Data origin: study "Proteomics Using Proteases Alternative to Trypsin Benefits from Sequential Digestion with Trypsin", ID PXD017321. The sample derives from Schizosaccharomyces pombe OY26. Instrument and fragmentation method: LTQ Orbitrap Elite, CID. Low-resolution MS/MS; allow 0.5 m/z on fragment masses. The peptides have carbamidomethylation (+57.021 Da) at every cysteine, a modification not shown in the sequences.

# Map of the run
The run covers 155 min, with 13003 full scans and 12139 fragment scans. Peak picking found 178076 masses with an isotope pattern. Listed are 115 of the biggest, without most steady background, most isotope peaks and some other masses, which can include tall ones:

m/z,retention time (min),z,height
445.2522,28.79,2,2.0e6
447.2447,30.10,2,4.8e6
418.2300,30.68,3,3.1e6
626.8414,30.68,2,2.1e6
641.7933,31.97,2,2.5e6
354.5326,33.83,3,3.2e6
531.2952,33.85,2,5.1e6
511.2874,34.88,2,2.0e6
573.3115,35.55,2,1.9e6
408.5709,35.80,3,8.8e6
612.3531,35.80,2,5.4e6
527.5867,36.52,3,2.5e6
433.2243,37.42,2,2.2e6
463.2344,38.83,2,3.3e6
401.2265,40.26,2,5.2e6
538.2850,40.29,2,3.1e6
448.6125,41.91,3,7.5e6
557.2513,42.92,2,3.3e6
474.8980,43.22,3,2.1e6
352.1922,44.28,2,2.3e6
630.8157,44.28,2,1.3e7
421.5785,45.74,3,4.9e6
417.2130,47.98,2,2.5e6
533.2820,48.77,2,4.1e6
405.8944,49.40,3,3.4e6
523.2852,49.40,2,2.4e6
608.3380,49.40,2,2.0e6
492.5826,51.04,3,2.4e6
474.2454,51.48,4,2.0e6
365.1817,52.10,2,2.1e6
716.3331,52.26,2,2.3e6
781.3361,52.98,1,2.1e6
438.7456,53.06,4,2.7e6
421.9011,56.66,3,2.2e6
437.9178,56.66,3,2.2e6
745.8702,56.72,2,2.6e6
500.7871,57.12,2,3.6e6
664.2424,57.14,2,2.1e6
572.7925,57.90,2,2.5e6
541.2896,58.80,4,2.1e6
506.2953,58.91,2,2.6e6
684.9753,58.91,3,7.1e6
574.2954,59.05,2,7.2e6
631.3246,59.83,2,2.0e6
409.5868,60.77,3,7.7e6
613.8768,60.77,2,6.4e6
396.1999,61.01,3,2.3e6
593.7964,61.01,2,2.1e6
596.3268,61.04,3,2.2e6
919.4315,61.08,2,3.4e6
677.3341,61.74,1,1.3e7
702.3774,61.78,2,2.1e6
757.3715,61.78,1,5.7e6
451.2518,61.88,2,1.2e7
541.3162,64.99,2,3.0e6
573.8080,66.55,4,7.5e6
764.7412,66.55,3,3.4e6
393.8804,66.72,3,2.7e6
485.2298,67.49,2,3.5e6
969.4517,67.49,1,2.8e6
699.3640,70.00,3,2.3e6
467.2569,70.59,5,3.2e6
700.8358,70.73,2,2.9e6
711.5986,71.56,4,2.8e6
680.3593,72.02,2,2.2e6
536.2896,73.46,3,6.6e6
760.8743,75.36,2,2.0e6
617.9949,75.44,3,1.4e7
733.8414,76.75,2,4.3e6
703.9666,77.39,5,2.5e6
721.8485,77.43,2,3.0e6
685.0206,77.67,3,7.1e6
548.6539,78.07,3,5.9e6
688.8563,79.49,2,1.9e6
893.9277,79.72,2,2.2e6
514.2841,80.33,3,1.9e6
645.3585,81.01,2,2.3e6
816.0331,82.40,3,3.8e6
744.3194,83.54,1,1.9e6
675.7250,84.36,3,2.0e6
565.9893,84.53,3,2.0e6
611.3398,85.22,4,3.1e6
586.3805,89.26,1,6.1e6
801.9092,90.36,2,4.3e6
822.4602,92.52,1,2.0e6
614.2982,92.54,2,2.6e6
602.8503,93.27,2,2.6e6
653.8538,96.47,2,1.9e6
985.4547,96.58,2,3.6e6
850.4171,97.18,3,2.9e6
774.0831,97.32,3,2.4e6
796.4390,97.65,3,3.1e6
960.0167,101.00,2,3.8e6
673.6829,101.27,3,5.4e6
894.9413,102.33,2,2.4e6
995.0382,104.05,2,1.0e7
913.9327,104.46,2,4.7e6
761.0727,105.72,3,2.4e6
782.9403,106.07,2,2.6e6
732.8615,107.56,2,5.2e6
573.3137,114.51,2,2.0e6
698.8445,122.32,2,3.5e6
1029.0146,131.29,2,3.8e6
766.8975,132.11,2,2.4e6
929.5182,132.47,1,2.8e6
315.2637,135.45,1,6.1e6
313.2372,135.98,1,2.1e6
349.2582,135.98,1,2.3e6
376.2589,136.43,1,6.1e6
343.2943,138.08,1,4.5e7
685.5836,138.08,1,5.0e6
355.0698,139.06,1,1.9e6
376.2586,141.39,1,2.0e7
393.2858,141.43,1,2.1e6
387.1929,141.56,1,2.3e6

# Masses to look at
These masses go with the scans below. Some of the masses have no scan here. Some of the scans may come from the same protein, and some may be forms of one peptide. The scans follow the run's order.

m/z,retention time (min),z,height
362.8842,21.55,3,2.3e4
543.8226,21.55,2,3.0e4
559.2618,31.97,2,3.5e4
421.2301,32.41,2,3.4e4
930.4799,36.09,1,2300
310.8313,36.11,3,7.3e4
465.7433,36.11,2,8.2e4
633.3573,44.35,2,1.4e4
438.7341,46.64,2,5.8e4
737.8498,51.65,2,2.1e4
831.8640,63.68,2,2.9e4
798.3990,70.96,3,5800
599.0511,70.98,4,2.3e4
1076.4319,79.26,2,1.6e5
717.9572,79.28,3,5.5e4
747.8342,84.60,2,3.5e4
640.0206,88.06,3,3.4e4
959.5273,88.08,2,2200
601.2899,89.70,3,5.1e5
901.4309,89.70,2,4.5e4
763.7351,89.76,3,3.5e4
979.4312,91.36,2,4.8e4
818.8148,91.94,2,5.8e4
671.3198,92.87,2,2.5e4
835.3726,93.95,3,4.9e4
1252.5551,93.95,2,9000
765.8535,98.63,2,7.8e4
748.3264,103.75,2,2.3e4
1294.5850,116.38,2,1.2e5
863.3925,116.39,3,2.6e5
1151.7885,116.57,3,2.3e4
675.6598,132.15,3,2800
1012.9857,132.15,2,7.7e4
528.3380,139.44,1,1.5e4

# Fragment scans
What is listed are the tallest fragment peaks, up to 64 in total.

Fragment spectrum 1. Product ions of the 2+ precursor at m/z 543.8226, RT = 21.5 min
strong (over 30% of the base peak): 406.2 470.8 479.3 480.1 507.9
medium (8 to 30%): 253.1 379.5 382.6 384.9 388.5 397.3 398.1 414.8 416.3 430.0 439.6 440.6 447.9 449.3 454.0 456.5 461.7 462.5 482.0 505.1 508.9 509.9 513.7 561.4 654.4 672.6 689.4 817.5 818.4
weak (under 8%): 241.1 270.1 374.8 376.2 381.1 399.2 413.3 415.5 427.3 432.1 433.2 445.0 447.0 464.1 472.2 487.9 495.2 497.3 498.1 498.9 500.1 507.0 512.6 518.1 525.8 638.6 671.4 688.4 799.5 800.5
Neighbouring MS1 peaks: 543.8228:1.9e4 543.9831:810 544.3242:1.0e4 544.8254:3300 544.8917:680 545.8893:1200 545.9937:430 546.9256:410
Candidates:
1) IRKQKREE: confident, 99%
Marked peaks: b2-NH3 = 253.1 | b2 = 270.1 | b6 2+ = 406.2 | y3-NH3 = 416.3 | b7 2+ = 470.8 | y4 = 561.4 | b5 = 654.4 | y5-H2O = 671.4 | y5 = 689.4 | y6-H2O = 799.5 | y6-NH3 = 800.5 | y6 = 817.5 | y6 M+1 = 818.4

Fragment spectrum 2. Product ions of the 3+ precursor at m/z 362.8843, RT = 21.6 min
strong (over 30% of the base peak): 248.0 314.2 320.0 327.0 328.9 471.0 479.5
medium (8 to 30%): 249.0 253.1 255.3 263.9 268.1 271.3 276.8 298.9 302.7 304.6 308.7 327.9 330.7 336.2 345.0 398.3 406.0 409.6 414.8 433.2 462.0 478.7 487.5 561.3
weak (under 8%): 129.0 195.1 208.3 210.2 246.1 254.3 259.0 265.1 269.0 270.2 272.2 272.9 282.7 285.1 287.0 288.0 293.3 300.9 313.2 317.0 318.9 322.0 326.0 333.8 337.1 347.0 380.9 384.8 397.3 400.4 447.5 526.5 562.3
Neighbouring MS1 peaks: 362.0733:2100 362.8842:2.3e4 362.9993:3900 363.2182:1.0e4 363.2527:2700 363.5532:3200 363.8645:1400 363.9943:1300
Same neutral mass as scan 1, in a different charge state and at about the same time. Shared peaks include scan 1's b2, b6 2+ and y4.
Candidates:
1) IRKQKREE: confident, 99%
Marked peaks: b2-NH3 = 253.1 | b4 2+ = 263.9 | b2 = 270.2 | b7 3+ = 314.2 | b3 = 398.3 | b6 2+ = 406.0 | y6 2+ = 409.6 | y3 = 433.2 | y7 2+ = 487.5 | b4 = 526.5 | y4 = 561.3 | y4 M+1 = 562.3

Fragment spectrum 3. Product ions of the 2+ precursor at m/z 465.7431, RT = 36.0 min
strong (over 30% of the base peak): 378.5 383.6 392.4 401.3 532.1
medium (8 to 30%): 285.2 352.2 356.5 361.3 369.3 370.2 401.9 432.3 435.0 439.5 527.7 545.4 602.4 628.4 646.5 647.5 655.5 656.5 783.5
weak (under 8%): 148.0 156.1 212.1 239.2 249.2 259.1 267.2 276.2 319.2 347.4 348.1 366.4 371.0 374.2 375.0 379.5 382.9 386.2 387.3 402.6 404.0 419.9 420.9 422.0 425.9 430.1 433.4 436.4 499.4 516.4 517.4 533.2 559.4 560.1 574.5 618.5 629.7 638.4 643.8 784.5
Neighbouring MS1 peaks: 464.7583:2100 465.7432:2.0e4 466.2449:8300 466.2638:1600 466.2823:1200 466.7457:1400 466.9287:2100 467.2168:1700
Candidates:
1) FQRLTHE: confident, 99%
Marked peaks: b2-NH3 = 259.1 | y2-H2O = 267.2 | b2 = 276.2 | y2 = 285.2 | y3 = 386.2 | y6 2+ or b6 2+ = 392.4 | b3 = 432.3 | y4 = 499.4 | b4 = 545.4 | b5-H2O = 628.4 | y5-NH3 = 638.4 | b5 = 646.5 | b5 M+1 = 647.5 | y5 = 655.5 | y6 or b6 = 783.5

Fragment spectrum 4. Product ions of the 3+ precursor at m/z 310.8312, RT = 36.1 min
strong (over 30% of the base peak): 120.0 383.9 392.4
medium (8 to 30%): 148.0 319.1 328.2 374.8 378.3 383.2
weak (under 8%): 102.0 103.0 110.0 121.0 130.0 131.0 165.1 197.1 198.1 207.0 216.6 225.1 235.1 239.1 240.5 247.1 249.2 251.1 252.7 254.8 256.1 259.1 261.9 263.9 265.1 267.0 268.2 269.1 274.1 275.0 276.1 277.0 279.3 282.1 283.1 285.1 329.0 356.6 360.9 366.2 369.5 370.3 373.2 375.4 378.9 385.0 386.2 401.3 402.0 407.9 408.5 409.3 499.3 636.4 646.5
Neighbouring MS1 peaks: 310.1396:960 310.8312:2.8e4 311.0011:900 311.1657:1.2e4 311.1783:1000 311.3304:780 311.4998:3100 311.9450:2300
Candidates:
1) FQRLTHE: confident, 99%
Marked peaks: immonium H = 110.0 | immonium F = 120.0 | y1 = 148.0 | b2-NH3 = 259.1 | y2 = 285.1 | y5-H2O 2+ = 319.1 | y5 2+ = 328.2 | b6-H2O 2+ or y6-H2O 2+ = 383.2 | y3 = 386.2 | y6 2+ or b6 2+ = 392.4

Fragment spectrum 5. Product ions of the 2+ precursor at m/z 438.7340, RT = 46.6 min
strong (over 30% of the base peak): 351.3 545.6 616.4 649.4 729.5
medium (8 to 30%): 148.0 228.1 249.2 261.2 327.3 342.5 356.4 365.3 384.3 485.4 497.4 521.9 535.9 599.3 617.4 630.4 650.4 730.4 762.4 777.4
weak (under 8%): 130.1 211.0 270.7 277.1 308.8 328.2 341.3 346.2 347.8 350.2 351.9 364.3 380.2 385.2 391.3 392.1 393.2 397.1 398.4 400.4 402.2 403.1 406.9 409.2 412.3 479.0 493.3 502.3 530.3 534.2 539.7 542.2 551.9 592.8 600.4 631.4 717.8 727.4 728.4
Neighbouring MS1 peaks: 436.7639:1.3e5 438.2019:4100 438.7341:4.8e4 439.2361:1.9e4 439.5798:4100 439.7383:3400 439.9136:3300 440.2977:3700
Candidates:
1) VQRTMLE: confident, 99%
Marked peaks: y1-H2O = 130.1 | y1 = 148.0 | b2-NH3 = 211.0 | b2 = 228.1 | y2 = 261.2 | a3 or b6-H2O 2+ = 356.4 | b6 2+ = 365.3 | b3 = 384.3 | b3 M+1 = 385.2 | y3 = 392.1 | b4 = 485.4 | y4 = 493.3 | b5-NH3 = 599.3 | b5-NH3 M+1 = 600.4 | b5 = 616.4 | b5 M+1 = 617.4 | y5 = 649.4 | y5 M+1 = 650.4 | b6 = 729.5 | b6 M+1 = 730.4 | y6 = 777.4

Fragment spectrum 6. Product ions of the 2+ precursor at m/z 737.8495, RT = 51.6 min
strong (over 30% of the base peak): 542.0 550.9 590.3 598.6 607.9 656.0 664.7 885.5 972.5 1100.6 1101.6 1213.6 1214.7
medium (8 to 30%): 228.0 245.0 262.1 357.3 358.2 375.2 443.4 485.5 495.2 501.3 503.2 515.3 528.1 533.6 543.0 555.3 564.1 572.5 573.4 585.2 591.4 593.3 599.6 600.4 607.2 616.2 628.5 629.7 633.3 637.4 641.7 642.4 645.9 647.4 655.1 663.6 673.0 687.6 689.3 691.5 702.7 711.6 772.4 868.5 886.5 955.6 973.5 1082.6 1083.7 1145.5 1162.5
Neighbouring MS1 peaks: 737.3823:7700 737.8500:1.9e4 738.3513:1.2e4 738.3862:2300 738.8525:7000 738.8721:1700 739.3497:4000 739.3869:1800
Candidates:
1) IAQGTHNYSQLNE: confident, 99%
Marked peaks: y2 = 262.1 | y3-NH3 = 358.2 | y3 = 375.2 | y4 = 503.2 | b10 2+ = 550.9 | y5 = 590.3 | y5 M+1 = 591.4 | y11 2+ = 645.9 | b8-NH3 = 868.5 | b8 = 885.5 | b8 M+1 = 886.5 | b9 = 972.5 | b9 M+1 = 973.5 | b10-H2O = 1082.6 | b10 = 1100.6 | b10 M+1 = 1101.6 | y10-NH3 = 1145.5 | y10 = 1162.5 | b11 = 1213.6 | b11 M+1 = 1214.7

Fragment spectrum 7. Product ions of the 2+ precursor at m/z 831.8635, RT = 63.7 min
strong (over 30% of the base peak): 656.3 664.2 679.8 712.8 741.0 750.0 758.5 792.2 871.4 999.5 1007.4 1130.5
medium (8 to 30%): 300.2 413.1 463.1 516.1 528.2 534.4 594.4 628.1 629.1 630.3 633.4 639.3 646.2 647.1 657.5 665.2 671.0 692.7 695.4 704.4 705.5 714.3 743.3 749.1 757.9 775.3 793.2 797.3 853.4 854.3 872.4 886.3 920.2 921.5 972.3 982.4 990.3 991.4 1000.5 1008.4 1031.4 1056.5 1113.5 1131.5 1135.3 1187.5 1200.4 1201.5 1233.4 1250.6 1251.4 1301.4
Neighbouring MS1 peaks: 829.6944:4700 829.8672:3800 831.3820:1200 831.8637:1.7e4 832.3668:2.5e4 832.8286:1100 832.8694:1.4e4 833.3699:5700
Candidates:
1) LDALDQSQQGGSSNNE: confident, 99%
Marked peaks: b3 = 300.2 | b4 = 413.1 | y4 = 463.1 | b5 = 528.2 | b6-NH3 = 639.3 | y7-H2O = 646.2 | b6 = 656.3 | y7 = 664.2 | y7 M+1 = 665.2 | b7 = 743.3 | y8 = 792.2 | y8 M+1 = 793.2 | b8-H2O = 853.4 | b8-NH3 = 854.3 | b8 = 871.4 | b8 M+1 = 872.4 | y9 = 920.2 | b9-NH3 = 982.4 | y10-NH3 = 990.3 | y10-NH3 M+1 = 991.4 | b9 = 999.5 | b9 M+1 = 1000.5 | y10 = 1007.4 | y10 M+1 = 1008.4 | b10 = 1056.5 | b11 = 1113.5 | y11 = 1135.3 | b12 = 1200.4 | b12 M+1 = 1201.5 | y12-NH3 = 1233.4 | y12 = 1250.6

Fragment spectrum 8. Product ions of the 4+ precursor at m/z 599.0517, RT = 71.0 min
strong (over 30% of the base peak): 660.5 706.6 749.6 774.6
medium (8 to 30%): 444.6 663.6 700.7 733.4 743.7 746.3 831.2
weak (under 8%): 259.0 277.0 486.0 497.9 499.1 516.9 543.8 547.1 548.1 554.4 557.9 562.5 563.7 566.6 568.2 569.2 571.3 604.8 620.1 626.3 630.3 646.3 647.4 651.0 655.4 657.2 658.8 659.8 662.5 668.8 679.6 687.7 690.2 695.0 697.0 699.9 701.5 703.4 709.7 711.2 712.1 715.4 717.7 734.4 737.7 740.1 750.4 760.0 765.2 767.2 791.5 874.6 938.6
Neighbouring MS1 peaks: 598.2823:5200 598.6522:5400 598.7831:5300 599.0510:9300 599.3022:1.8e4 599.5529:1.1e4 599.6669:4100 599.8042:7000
Candidates:
1) VDEKPTERYSDIGGLSKQIEE: confident, 99%
Marked peaks: y2 = 277.0 | b5 = 569.2 | y5 = 646.3 | b11 2+ = 660.5 | b19 3+ = 706.6 | y6-H2O = 715.4 | y6 = 733.4 | y6 M+1 = 734.4 | b20-H2O 3+ or b20-NH3 3+ = 743.7 | b13 2+ = 746.3 | b20 3+ = 749.6 | b14 2+ = 774.6 | b15 2+ = 831.2

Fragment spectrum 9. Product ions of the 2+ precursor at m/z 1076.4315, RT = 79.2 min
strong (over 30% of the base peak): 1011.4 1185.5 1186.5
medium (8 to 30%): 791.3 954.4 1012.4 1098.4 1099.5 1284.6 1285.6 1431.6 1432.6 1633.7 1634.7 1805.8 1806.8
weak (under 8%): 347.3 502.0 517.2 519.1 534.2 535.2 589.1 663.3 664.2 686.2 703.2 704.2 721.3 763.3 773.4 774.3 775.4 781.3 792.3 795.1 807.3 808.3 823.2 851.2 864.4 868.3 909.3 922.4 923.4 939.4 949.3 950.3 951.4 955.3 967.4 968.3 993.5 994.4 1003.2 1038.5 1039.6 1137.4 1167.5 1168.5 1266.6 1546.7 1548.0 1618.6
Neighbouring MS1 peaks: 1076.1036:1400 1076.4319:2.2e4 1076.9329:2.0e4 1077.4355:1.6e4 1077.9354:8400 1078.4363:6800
Candidates:
1) WCGDSDFVSSGYQERTEE: confident, 99%
Marked peaks: y4-NH3 = 517.2 | b4 = 519.1 | y4 = 534.2 | y4 M+1 = 535.2 | b5-NH3 = 589.1 | y5 = 663.3 | y5 M+1 = 664.2 | b6-H2O = 703.2 | b6-NH3 = 704.2 | b6 = 721.3 | y6-H2O = 773.4 | y6 = 791.3 | y6 M+1 = 792.3 | y14-H2O 2+ = 808.3 | b7 = 868.3 | a8 = 939.4 | b8-H2O = 949.3 | y7 = 954.4 | y7 M+1 = 955.3 | b8 = 967.4 | b8 M+1 = 968.3 | y8-H2O = 993.5 | y8-NH3 = 994.4 | y8 = 1011.4 | y8 M+1 = 1012.4 | y9 = 1098.4 | y9 M+1 = 1099.5 | y10-H2O = 1167.5 | y10 = 1185.5 | y10 M+1 = 1186.5 | y11-H2O = 1266.6 | y11 = 1284.6 | y11 M+1 = 1285.6 | y12 = 1431.6 | y12 M+1 = 1432.6 | y13 = 1546.7 | b14 = 1618.6 | y14 = 1633.7 | y14 M+1 = 1634.7 | y16 = 1805.8 | y16 M+1 = 1806.8

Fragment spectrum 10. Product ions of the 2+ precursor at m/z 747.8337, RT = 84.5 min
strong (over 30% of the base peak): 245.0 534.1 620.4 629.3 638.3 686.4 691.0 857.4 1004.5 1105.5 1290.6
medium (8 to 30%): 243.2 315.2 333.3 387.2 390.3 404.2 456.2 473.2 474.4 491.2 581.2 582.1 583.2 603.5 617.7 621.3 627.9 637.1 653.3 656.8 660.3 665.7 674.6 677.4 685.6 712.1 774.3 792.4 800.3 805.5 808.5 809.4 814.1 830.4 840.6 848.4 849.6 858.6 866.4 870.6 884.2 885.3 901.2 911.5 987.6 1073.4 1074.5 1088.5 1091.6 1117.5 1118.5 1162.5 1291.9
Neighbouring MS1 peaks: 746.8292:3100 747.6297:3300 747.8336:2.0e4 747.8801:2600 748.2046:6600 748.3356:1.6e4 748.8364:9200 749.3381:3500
Candidates:
1) NGAFTFGNGPQAQGE: confident, 99%
Marked peaks: b3 = 243.2 | y3-H2O = 315.2 | y3 = 333.3 | y4-NH3 = 387.2 | b4 = 390.3 | y4 = 404.2 | b5-H2O = 473.2 | b5-H2O M+1 = 474.4 | b5 = 491.2 | b6-H2O = 620.4 | y6 = 629.3 | b6 = 638.3 | y7 = 686.4 | b8-NH3 = 792.4 | y8 = 800.3 | b8 = 809.4 | b9-H2O = 848.4 | y9 = 857.4 | y9 M+1 = 858.6 | b9 = 866.4 | y10 = 1004.5 | y11-NH3 = 1088.5 | b11 = 1091.6 | y11 = 1105.5 | b12 = 1162.5 | b13 = 1290.6

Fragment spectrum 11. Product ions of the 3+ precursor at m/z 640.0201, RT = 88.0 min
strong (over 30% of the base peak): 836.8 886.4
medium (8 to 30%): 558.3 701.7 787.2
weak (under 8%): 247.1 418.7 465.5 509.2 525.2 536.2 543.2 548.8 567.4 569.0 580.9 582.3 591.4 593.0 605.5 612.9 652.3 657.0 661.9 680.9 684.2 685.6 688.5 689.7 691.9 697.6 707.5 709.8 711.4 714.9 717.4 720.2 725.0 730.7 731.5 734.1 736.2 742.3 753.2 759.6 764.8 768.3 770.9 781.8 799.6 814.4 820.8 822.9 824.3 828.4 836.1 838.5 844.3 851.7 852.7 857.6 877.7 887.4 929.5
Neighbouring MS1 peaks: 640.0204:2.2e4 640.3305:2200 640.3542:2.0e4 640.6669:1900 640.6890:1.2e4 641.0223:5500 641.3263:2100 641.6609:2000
Candidates:
1) KISNNKMLPYLVGNVVE: probable, 95%
Marked peaks: y2 = 247.1 | b8 2+ = 465.5 | b15 3+ = 558.3 | b12 2+ = 701.7 | y7-H2O = 711.4 | b14 2+ = 787.2 | b15 2+ = 836.8 | b16 2+ = 886.4 | b8 = 929.5

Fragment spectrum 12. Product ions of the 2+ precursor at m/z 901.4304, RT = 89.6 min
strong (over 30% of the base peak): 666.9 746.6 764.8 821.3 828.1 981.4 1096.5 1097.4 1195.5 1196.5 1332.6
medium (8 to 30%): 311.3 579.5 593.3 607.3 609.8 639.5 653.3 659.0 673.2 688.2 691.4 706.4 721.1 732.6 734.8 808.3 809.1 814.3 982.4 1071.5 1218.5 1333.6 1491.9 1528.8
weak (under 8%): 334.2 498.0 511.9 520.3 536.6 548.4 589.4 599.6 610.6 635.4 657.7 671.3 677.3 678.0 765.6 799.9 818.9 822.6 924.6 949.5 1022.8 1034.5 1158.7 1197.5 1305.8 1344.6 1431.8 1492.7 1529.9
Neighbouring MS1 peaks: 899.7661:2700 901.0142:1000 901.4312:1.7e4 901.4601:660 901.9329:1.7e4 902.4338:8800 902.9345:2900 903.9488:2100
Candidates:
1) SVSPVHVDGRYFFYE: confident, 99%
Marked peaks: y2 = 311.3 | b6-H2O = 589.4 | b6 = 607.3 | y10-H2O 2+ = 657.7 | y10 2+ = 666.9 | b7 = 706.4 | b13 2+ = 746.6 | y12 2+ = 764.8 | y13 2+ = 808.3 | b8 = 821.3 | b14 2+ = 828.1 | y6 = 924.6 | y7 = 981.4 | y7 M+1 = 982.4 | b10 = 1034.5 | y8 = 1096.5 | y8 M+1 = 1097.4 | y9 = 1195.5 | y9 M+1 = 1196.5 | y10 = 1332.6 | y10 M+1 = 1333.6 | b12 = 1344.6 | y11 = 1431.8 | y12 = 1528.8 | y12 M+1 = 1529.9

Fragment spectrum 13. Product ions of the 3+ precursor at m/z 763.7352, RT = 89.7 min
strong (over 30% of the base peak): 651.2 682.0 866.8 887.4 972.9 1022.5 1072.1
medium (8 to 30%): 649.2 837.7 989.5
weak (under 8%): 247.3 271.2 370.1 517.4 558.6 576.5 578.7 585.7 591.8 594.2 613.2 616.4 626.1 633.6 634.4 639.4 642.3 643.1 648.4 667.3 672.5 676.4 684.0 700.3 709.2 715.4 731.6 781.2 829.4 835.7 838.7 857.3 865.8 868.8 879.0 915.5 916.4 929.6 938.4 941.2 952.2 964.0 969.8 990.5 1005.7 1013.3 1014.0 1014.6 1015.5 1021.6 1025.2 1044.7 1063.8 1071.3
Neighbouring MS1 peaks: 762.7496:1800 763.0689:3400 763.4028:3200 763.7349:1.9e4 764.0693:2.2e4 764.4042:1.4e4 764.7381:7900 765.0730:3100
Relative to scan 11, the neutral mass is about 371.15 Da heavier. The peaks in common include that scan's y2. Moved by the same mass, divided by the ion's charge: that scan's b8 2+ to 651.2 (b11 2+ here), b12 2+ to 887.4 (b15 2+ here), b14 2+ to 972.9 (b17 2+ here), b15 2+ to 1022.5 (b18 2+ here), b16 2+ to 1072.1 (b19 2+ here).
Candidates:
1) NQEKISNNKMLPYLVGNVVE: confident, 99%
Marked peaks: y2 = 247.3 | y5 = 517.4 | b5 = 613.2 | y6 = 616.4 | b17 3+ = 649.2 | b11 2+ = 651.2 | b6 = 700.3 | b14 2+ = 837.7 | b15 2+ = 887.4 | b16 2+ = 915.5 | b17 2+ = 972.9 | y9 = 989.5 | y9 M+1 = 990.5 | b18 2+ = 1022.5 | b19 2+ = 1072.1

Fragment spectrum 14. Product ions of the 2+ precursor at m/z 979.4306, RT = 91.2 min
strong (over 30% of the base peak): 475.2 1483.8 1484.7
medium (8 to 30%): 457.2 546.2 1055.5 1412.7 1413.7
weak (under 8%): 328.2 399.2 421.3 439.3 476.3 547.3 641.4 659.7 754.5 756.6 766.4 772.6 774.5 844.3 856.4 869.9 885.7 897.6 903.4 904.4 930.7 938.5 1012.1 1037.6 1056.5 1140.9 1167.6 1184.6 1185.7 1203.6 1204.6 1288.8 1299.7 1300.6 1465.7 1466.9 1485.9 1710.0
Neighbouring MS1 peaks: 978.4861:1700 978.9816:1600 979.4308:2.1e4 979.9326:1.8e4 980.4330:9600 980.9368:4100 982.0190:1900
Candidates:
1) KYFSDEDAVEDLAPETE: confident, 99%
Marked peaks: y4-H2O = 457.2 | y4 = 475.2 | y4 M+1 = 476.3 | y5 = 546.2 | y5 M+1 = 547.3 | y7 = 774.5 | y8 = 903.4 | y8 M+1 = 904.4 | b9 = 1055.5 | b9 M+1 = 1056.5 | b10 = 1184.6 | b10 M+1 = 1185.7 | b12 = 1412.7 | b12 M+1 = 1413.7 | b13-H2O = 1465.7 | b13 = 1483.8 | b13 M+1 = 1484.7 | b15 = 1710.0

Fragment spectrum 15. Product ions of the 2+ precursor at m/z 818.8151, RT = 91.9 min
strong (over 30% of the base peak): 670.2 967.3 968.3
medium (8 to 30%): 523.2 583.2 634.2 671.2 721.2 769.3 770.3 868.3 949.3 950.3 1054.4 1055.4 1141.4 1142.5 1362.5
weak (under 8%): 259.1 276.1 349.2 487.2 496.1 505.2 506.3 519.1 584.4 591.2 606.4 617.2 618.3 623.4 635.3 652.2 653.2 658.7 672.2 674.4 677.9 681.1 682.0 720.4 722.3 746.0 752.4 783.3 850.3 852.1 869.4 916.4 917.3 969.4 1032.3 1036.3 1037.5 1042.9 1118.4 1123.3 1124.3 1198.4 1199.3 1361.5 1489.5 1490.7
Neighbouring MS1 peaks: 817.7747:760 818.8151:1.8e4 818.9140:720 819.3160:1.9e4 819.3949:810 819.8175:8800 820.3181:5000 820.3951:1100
Against scan 9, this peptide measures about 515.23 Da lighter. Shared peaks include scan 9's b4, b6, b7 and b8. Moved by the same mass: that scan's y6 to 276.1 (y2 here), y8 to 496.1 (y4 here), y9 to 583.2 (y5 here), y10 to 670.2 (y6 here), y11 to 769.3 (y7 here).
Candidates:
1) WCGDSDFVSSGYQE: confident, 99%
Marked peaks: y2-NH3 = 259.1 | y2 = 276.1 | y4 = 496.1 | b4 = 519.1 | y5 = 583.2 | y5 M+1 = 584.4 | y6-H2O = 652.2 | y6-NH3 = 653.2 | y6 = 670.2 | y6 M+1 = 671.2 | b6 = 721.2 | b6 M+1 = 722.3 | y7-NH3 = 752.4 | y7 = 769.3 | y7 M+1 = 770.3 | b7-H2O = 850.3 | b7 = 868.3 | b7 M+1 = 869.4 | y8 = 916.4 | y8 M+1 = 917.3 | b8-H2O = 949.3 | b8-H2O M+1 = 950.3 | b8 = 967.3 | b8 M+1 = 968.3 | b9-H2O = 1036.3 | b9 = 1054.4 | b9 M+1 = 1055.4 | y10 = 1118.4 | b10-H2O = 1123.3 | b10-H2O M+1 = 1124.3 | b10 = 1141.4 | b10 M+1 = 1142.5 | b11 = 1198.4 | b11 M+1 = 1199.3 | b12 = 1361.5 | b13 = 1489.5

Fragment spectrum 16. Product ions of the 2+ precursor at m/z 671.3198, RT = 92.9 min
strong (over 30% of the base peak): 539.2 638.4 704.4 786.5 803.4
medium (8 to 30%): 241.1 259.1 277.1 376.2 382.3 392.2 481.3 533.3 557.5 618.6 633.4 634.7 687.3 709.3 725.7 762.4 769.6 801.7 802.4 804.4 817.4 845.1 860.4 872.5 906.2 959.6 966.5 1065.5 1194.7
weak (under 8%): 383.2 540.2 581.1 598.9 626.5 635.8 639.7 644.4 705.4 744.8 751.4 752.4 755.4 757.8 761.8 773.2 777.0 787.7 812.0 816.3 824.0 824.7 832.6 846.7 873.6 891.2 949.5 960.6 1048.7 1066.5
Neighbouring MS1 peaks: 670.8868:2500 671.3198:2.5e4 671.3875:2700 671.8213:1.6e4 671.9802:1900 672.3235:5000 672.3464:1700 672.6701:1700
Candidates:
1) NINQYAVYVEE: confident, 99%
Marked peaks: y2-H2O = 259.1 | y2 = 277.1 | y3 = 376.2 | y4 = 539.2 | y4 M+1 = 540.2 | b5 = 633.4 | y5 = 638.4 | b6-NH3 = 687.3 | b6 = 704.4 | b6 M+1 = 705.4 | y6 = 709.3 | b7-NH3 = 786.5 | b7 = 803.4 | b7 M+1 = 804.4 | y7 = 872.5 | y7 M+1 = 873.6 | b8-NH3 = 949.5 | b8 = 966.5 | b9-NH3 = 1048.7 | b9 = 1065.5 | b9 M+1 = 1066.5 | b10 = 1194.7

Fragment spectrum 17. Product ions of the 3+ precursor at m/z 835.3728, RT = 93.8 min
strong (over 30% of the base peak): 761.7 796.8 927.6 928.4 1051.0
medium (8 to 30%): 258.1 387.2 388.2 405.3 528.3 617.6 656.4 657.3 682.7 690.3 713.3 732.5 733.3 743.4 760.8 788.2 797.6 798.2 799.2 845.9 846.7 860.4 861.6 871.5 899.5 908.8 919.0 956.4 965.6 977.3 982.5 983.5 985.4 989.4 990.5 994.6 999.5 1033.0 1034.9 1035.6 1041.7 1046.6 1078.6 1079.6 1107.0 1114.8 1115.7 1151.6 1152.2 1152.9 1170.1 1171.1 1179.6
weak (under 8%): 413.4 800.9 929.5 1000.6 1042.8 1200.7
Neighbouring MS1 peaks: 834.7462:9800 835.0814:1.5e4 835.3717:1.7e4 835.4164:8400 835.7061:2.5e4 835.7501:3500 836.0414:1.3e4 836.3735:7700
Relative to scan 7, the neutral mass is about 841.38 Da heavier. Recurring here: that scan's b4, b5, b6, b7, b8, b9 and b12.
Candidates:
1) LDALDQSQQGGSSNNEGLDGIEQE: probable, 90%
Marked peaks: y3-H2O = 387.2 | b4 = 413.4 | b5 = 528.3 | b6 = 656.4 | b6 M+1 = 657.3 | y6 = 690.3 | b7 = 743.4 | y8 = 860.4 | y8 M+1 = 861.6 | b8 = 871.5 | b19 2+ = 965.6 | b9-NH3 = 982.5 | b9-NH3 M+1 = 983.5 | y9 = 989.4 | y9 M+1 = 990.5 | b9 = 999.5 | b9 M+1 = 1000.6 | b23-H2O 2+ = 1170.1 | b12 = 1200.7

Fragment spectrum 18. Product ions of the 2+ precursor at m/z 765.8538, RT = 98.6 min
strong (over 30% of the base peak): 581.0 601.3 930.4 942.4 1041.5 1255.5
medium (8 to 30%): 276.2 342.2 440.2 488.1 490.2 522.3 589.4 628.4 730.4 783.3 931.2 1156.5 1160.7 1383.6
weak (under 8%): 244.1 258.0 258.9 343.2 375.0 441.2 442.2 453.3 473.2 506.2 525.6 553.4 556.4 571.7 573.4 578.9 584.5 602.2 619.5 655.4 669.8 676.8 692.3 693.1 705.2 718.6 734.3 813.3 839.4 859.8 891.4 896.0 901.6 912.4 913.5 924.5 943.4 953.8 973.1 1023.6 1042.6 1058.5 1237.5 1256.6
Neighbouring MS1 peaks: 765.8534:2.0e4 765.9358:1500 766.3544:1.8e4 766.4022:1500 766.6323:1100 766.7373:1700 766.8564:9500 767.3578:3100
Candidates:
1) ILDMQPDEVDVQE: confident, 99%
Marked peaks: y2-H2O = 258.0 | y2 = 276.2 | b3 = 342.2 | y3 = 375.0 | b4 = 473.2 | y4 = 490.2 | a5 = 573.4 | y5 = 589.4 | b5 = 601.3 | b5 M+1 = 602.2 | b7 = 813.3 | y8-H2O = 912.4 | b8-H2O = 924.5 | y8 = 930.4 | y8 M+1 = 931.2 | b8 = 942.4 | b8 M+1 = 943.4 | b9 = 1041.5 | b9 M+1 = 1042.6 | y9 = 1058.5 | b10 = 1156.5 | b11-H2O = 1237.5 | b11 = 1255.5 | b11 M+1 = 1256.6 | b12 = 1383.6

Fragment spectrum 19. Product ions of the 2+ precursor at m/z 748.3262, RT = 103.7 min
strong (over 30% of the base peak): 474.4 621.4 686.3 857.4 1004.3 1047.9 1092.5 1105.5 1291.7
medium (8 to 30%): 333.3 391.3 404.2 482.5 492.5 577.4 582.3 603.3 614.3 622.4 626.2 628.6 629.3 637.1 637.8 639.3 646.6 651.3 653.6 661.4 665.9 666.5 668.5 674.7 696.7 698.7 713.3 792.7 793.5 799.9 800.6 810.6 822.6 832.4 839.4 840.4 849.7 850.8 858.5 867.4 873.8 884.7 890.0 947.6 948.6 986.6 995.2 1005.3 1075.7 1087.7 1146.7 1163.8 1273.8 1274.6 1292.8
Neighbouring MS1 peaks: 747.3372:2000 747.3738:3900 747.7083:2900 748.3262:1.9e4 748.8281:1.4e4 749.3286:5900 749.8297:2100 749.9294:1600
Compared with scan 10, this peptide measures about 0.98 Da heavier. Recurring here: scan 10's y3, y4, y6, y7, y8, y9, y10 and y11.
Candidates:
1) N[Deamidated]GAFTFGNGPQAQGE: probable, 95%
Marked peaks: y3 = 333.3 | b4 = 391.3 | y4 = 404.2 | b5-H2O = 474.4 | b6-H2O = 621.4 | y6 = 629.3 | b6 = 639.3 | y7 = 686.3 | y8 = 800.6 | y9-H2O or a9 = 839.4 | y9-NH3 = 840.4 | y9 = 857.4 | y9 M+1 = 858.5 | b9 = 867.4 | y10 = 1004.3 | y10 M+1 = 1005.3 | b11 = 1092.5 | y11 = 1105.5 | b13-NH3 = 1274.6 | b13 = 1291.7 | b13 M+1 = 1292.8

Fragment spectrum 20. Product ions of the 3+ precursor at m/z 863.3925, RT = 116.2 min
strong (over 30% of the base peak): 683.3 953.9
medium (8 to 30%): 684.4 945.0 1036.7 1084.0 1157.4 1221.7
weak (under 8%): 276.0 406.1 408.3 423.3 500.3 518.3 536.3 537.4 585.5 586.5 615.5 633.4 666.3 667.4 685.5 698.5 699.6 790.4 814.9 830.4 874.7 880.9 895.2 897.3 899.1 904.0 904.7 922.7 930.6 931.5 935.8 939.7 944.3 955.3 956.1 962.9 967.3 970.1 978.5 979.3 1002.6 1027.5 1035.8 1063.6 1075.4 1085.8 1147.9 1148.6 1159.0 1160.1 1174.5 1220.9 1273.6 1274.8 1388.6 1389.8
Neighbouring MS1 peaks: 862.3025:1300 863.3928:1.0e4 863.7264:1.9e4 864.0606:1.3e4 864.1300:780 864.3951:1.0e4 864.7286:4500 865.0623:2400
Candidates:
1) GTLFVDPLSDGDACSRDVPYFQE: confident, 99%
Marked peaks: y2 = 276.0 | y3 = 423.3 | b6 = 633.4 | y5-NH3 = 666.3 | y5-NH3 M+1 = 667.4 | y5 = 683.3 | y5 M+1 = 684.4 | b17 2+ = 904.0 | b9 = 930.6 | b18 2+ = 953.9 | y17 2+ = 978.5 | y19 2+ = 1085.8 | b21 2+ = 1157.4 | y20 2+ = 1159.0 | b22 2+ = 1220.9

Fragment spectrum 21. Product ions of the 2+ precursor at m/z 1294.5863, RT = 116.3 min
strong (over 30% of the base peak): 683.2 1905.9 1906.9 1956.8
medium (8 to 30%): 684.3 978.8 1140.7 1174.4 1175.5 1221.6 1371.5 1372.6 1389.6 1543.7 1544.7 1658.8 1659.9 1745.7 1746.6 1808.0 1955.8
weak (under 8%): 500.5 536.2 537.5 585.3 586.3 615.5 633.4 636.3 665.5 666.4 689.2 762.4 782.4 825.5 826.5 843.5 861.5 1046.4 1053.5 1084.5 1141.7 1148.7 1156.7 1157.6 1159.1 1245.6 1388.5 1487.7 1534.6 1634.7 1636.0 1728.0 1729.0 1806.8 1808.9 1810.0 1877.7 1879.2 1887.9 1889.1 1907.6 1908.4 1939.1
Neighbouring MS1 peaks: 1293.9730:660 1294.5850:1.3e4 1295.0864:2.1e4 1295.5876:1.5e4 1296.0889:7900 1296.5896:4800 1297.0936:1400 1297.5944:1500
The same neutral mass as scan 20, at another charge and at about the same time. The peaks in common include that scan's b6, y5, y17 2+ and y20 2+.
Candidates:
1) GTLFVDPLSDGDACSRDVPYFQE: confident, 99%
Marked peaks: y4 = 586.3 | b6-H2O = 615.5 | b6 = 633.4 | y5 = 683.2 | y5 M+1 = 684.3 | y6 = 782.4 | b8-H2O = 825.5 | b8 = 843.5 | y17 2+ = 978.8 | y8 = 1053.5 | b11-H2O = 1084.5 | y9 = 1140.7 | y9 M+1 = 1141.7 | y20 2+ = 1159.1 | y11 = 1371.5 | y11 M+1 = 1372.6 | y13 = 1543.7 | y13 M+1 = 1544.7 | y14 = 1658.8 | y14 M+1 = 1659.9 | y15 = 1745.7 | y15 M+1 = 1746.6 | b17 = 1806.8 | b17 M+1 = 1808.0 | b18-H2O = 1887.9 | b18 = 1905.9 | b18 M+1 = 1906.9 | y17 = 1955.8

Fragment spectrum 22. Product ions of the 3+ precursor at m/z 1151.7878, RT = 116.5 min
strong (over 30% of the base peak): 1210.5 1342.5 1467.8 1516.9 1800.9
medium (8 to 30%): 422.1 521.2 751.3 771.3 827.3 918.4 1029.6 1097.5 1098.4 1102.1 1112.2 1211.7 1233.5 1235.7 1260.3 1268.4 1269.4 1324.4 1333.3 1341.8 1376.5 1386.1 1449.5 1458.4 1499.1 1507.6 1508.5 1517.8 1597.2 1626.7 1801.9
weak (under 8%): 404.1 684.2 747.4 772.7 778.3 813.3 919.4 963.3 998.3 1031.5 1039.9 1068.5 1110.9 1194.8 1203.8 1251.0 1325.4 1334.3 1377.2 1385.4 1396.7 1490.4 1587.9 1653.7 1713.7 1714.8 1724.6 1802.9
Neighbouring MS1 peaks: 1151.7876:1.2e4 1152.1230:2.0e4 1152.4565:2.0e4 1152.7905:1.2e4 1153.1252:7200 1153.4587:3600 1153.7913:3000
Candidates:
1) CMDSTRSCVINDDVSSDDYSDLFSYVCNE: confident, 99%
Marked peaks: y3-H2O = 404.1 | y3 = 422.1 | y4 = 521.2 | y5 = 684.2 | b6 = 751.3 | y6 = 771.3 | b13 2+ = 778.3 | b14 2+ = 827.3 | y7 = 918.4 | y7 M+1 = 919.4 | b8 = 998.3 | b18 2+ = 1029.6 | y8 = 1031.5 | b9 = 1097.5 | b9 M+1 = 1098.4 | b19-H2O 2+ = 1102.1 | b19 2+ = 1110.9 | b10 = 1210.5 | y10 = 1233.5 | b22 2+ = 1268.4 | b23-H2O 2+ = 1333.3 | b24-H2O 2+ = 1376.5 | b24 2+ = 1385.4 | y11 = 1396.7 | b26-H2O 2+ = 1507.6 | b26 2+ = 1516.9 | y13 = 1626.7 | y14 = 1713.7 | y14 M+1 = 1714.8 | y15 = 1800.9 | y15 M+1 = 1801.9

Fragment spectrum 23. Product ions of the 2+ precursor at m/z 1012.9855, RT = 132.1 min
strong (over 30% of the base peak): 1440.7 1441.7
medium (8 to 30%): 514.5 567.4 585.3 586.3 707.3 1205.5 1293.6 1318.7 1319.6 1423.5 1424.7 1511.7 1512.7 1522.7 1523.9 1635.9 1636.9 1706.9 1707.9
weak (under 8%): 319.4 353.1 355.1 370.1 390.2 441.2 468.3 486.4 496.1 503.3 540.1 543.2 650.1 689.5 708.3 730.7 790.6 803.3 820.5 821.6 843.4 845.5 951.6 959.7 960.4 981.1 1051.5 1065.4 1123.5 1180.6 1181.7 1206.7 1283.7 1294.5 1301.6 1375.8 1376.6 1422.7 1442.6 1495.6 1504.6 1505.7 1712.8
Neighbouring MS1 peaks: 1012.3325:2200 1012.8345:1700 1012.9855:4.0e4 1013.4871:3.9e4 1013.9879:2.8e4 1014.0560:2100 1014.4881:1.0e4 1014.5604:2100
Candidates:
1) VVDSLAPYDNMLGFIAGNE: confident, 99%
Marked peaks: y3 = 319.4 | y4 = 390.2 | y5 = 503.3 | b5 = 514.5 | b6-H2O = 567.4 | b6 = 585.3 | b6 M+1 = 586.3 | y7-H2O = 689.5 | y7 = 707.3 | y7 M+1 = 708.3 | y8-NH3 = 803.3 | y8 = 820.5 | y8 M+1 = 821.6 | b8 = 845.5 | y9 = 951.6 | b9 = 960.4 | y10 = 1065.4 | y11 = 1180.6 | b11 = 1205.5 | b11 M+1 = 1206.7 | b12-NH3 = 1301.6 | b12 = 1318.7 | b12 M+1 = 1319.6 | b13 = 1375.8 | b13 M+1 = 1376.6 | y13-H2O = 1422.7 | y13-NH3 = 1423.5 | y13 = 1440.7 | y13 M+1 = 1441.7 | b14-H2O = 1504.6 | b14-NH3 = 1505.7 | y14 = 1511.7 | b14 = 1522.7 | b15 = 1635.9 | b15 M+1 = 1636.9 | b16 = 1706.9 | b16 M+1 = 1707.9

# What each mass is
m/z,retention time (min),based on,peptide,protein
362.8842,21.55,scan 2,IRKQKREE,imp1 (or a close relative)
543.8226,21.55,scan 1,IRKQKREE,imp1 (or a close relative)
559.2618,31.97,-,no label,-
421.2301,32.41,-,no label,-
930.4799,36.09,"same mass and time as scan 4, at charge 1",FQRLTHE,tbp1
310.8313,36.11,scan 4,FQRLTHE,tbp1
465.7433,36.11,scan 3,FQRLTHE,tbp1
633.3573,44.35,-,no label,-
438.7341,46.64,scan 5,VQRTMLE,tbp1 (or a close relative)
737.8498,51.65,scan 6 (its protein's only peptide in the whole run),IAQGTHNYSQLNE,SPCC794.11c (rests on one peptide)
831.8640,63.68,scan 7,LDALDQSQQGGSSNNE,tbp1
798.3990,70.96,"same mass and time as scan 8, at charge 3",VDEKPTERYSDIGGLSKQIEE,tbp1
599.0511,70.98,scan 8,VDEKPTERYSDIGGLSKQIEE,tbp1
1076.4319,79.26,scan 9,WCGDSDFVSSGYQERTEE,gas1
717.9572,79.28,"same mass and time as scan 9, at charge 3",WCGDSDFVSSGYQERTEE,gas1
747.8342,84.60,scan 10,NGAFTFGNGPQAQGE,imp1
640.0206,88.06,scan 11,KISNNKMLPYLVGNVVE,tbp1
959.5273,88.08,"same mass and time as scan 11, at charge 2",KISNNKMLPYLVGNVVE,tbp1
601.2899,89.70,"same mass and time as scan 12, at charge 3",SVSPVHVDGRYFFYE,gas1
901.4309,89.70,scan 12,SVSPVHVDGRYFFYE,gas1
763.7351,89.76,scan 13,NQEKISNNKMLPYLVGNVVE,tbp1
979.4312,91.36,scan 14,KYFSDEDAVEDLAPETE,imp1
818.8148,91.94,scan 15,WCGDSDFVSSGYQE,gas1
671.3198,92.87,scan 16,NINQYAVYVEE,imp1
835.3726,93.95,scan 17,LDALDQSQQGGSSNNEGLDGIEQE,tbp1
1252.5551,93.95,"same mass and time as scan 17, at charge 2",LDALDQSQQGGSSNNEGLDGIEQE,tbp1
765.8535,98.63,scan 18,ILDMQPDEVDVQE,tbp1
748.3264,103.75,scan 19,N[Deamidated]GAFTFGNGPQAQGE,imp1
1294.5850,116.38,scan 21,GTLFVDPLSDGDACSRDVPYFQE,gas1
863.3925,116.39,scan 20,GTLFVDPLSDGDACSRDVPYFQE,gas1
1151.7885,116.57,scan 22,CMDSTRSCVINDDVSSDDYSDLFSYVCNE,gas1
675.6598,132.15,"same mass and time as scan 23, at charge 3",VVDSLAPYDNMLGFIAGNE,gas1
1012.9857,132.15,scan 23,VVDSLAPYDNMLGFIAGNE,gas1
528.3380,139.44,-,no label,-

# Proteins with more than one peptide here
- Scans 1, 2, 10, 14, 16 and 19: 4 peptides of Importin subunit alpha-2 (imp1, O94374). These scans cover residues 35-42, 460-470 and 498-529 of its 539 residues. 1 of the peptides could also come from a close relative.
- Scans 3, 4, 5, 7, 8, 11, 13, 17 and 18: 8 peptides of 26S proteasome regulatory subunit 6A (tbp1, O14126). These scans cover residues 7-30, 57-63, 74-106, 176-196 and 305-311 of its 438 residues. 1 of the peptides could also come from a close relative.
- Scans 9, 12, 15, 20, 21, 22 and 23: 6 peptides of 1,3-beta-glucanosyltransferase gas1 (gas1, Q9P378). These scans cover residues 20-34, 57-79, 139-157, 229-246 and 369-397 of its 542 residues.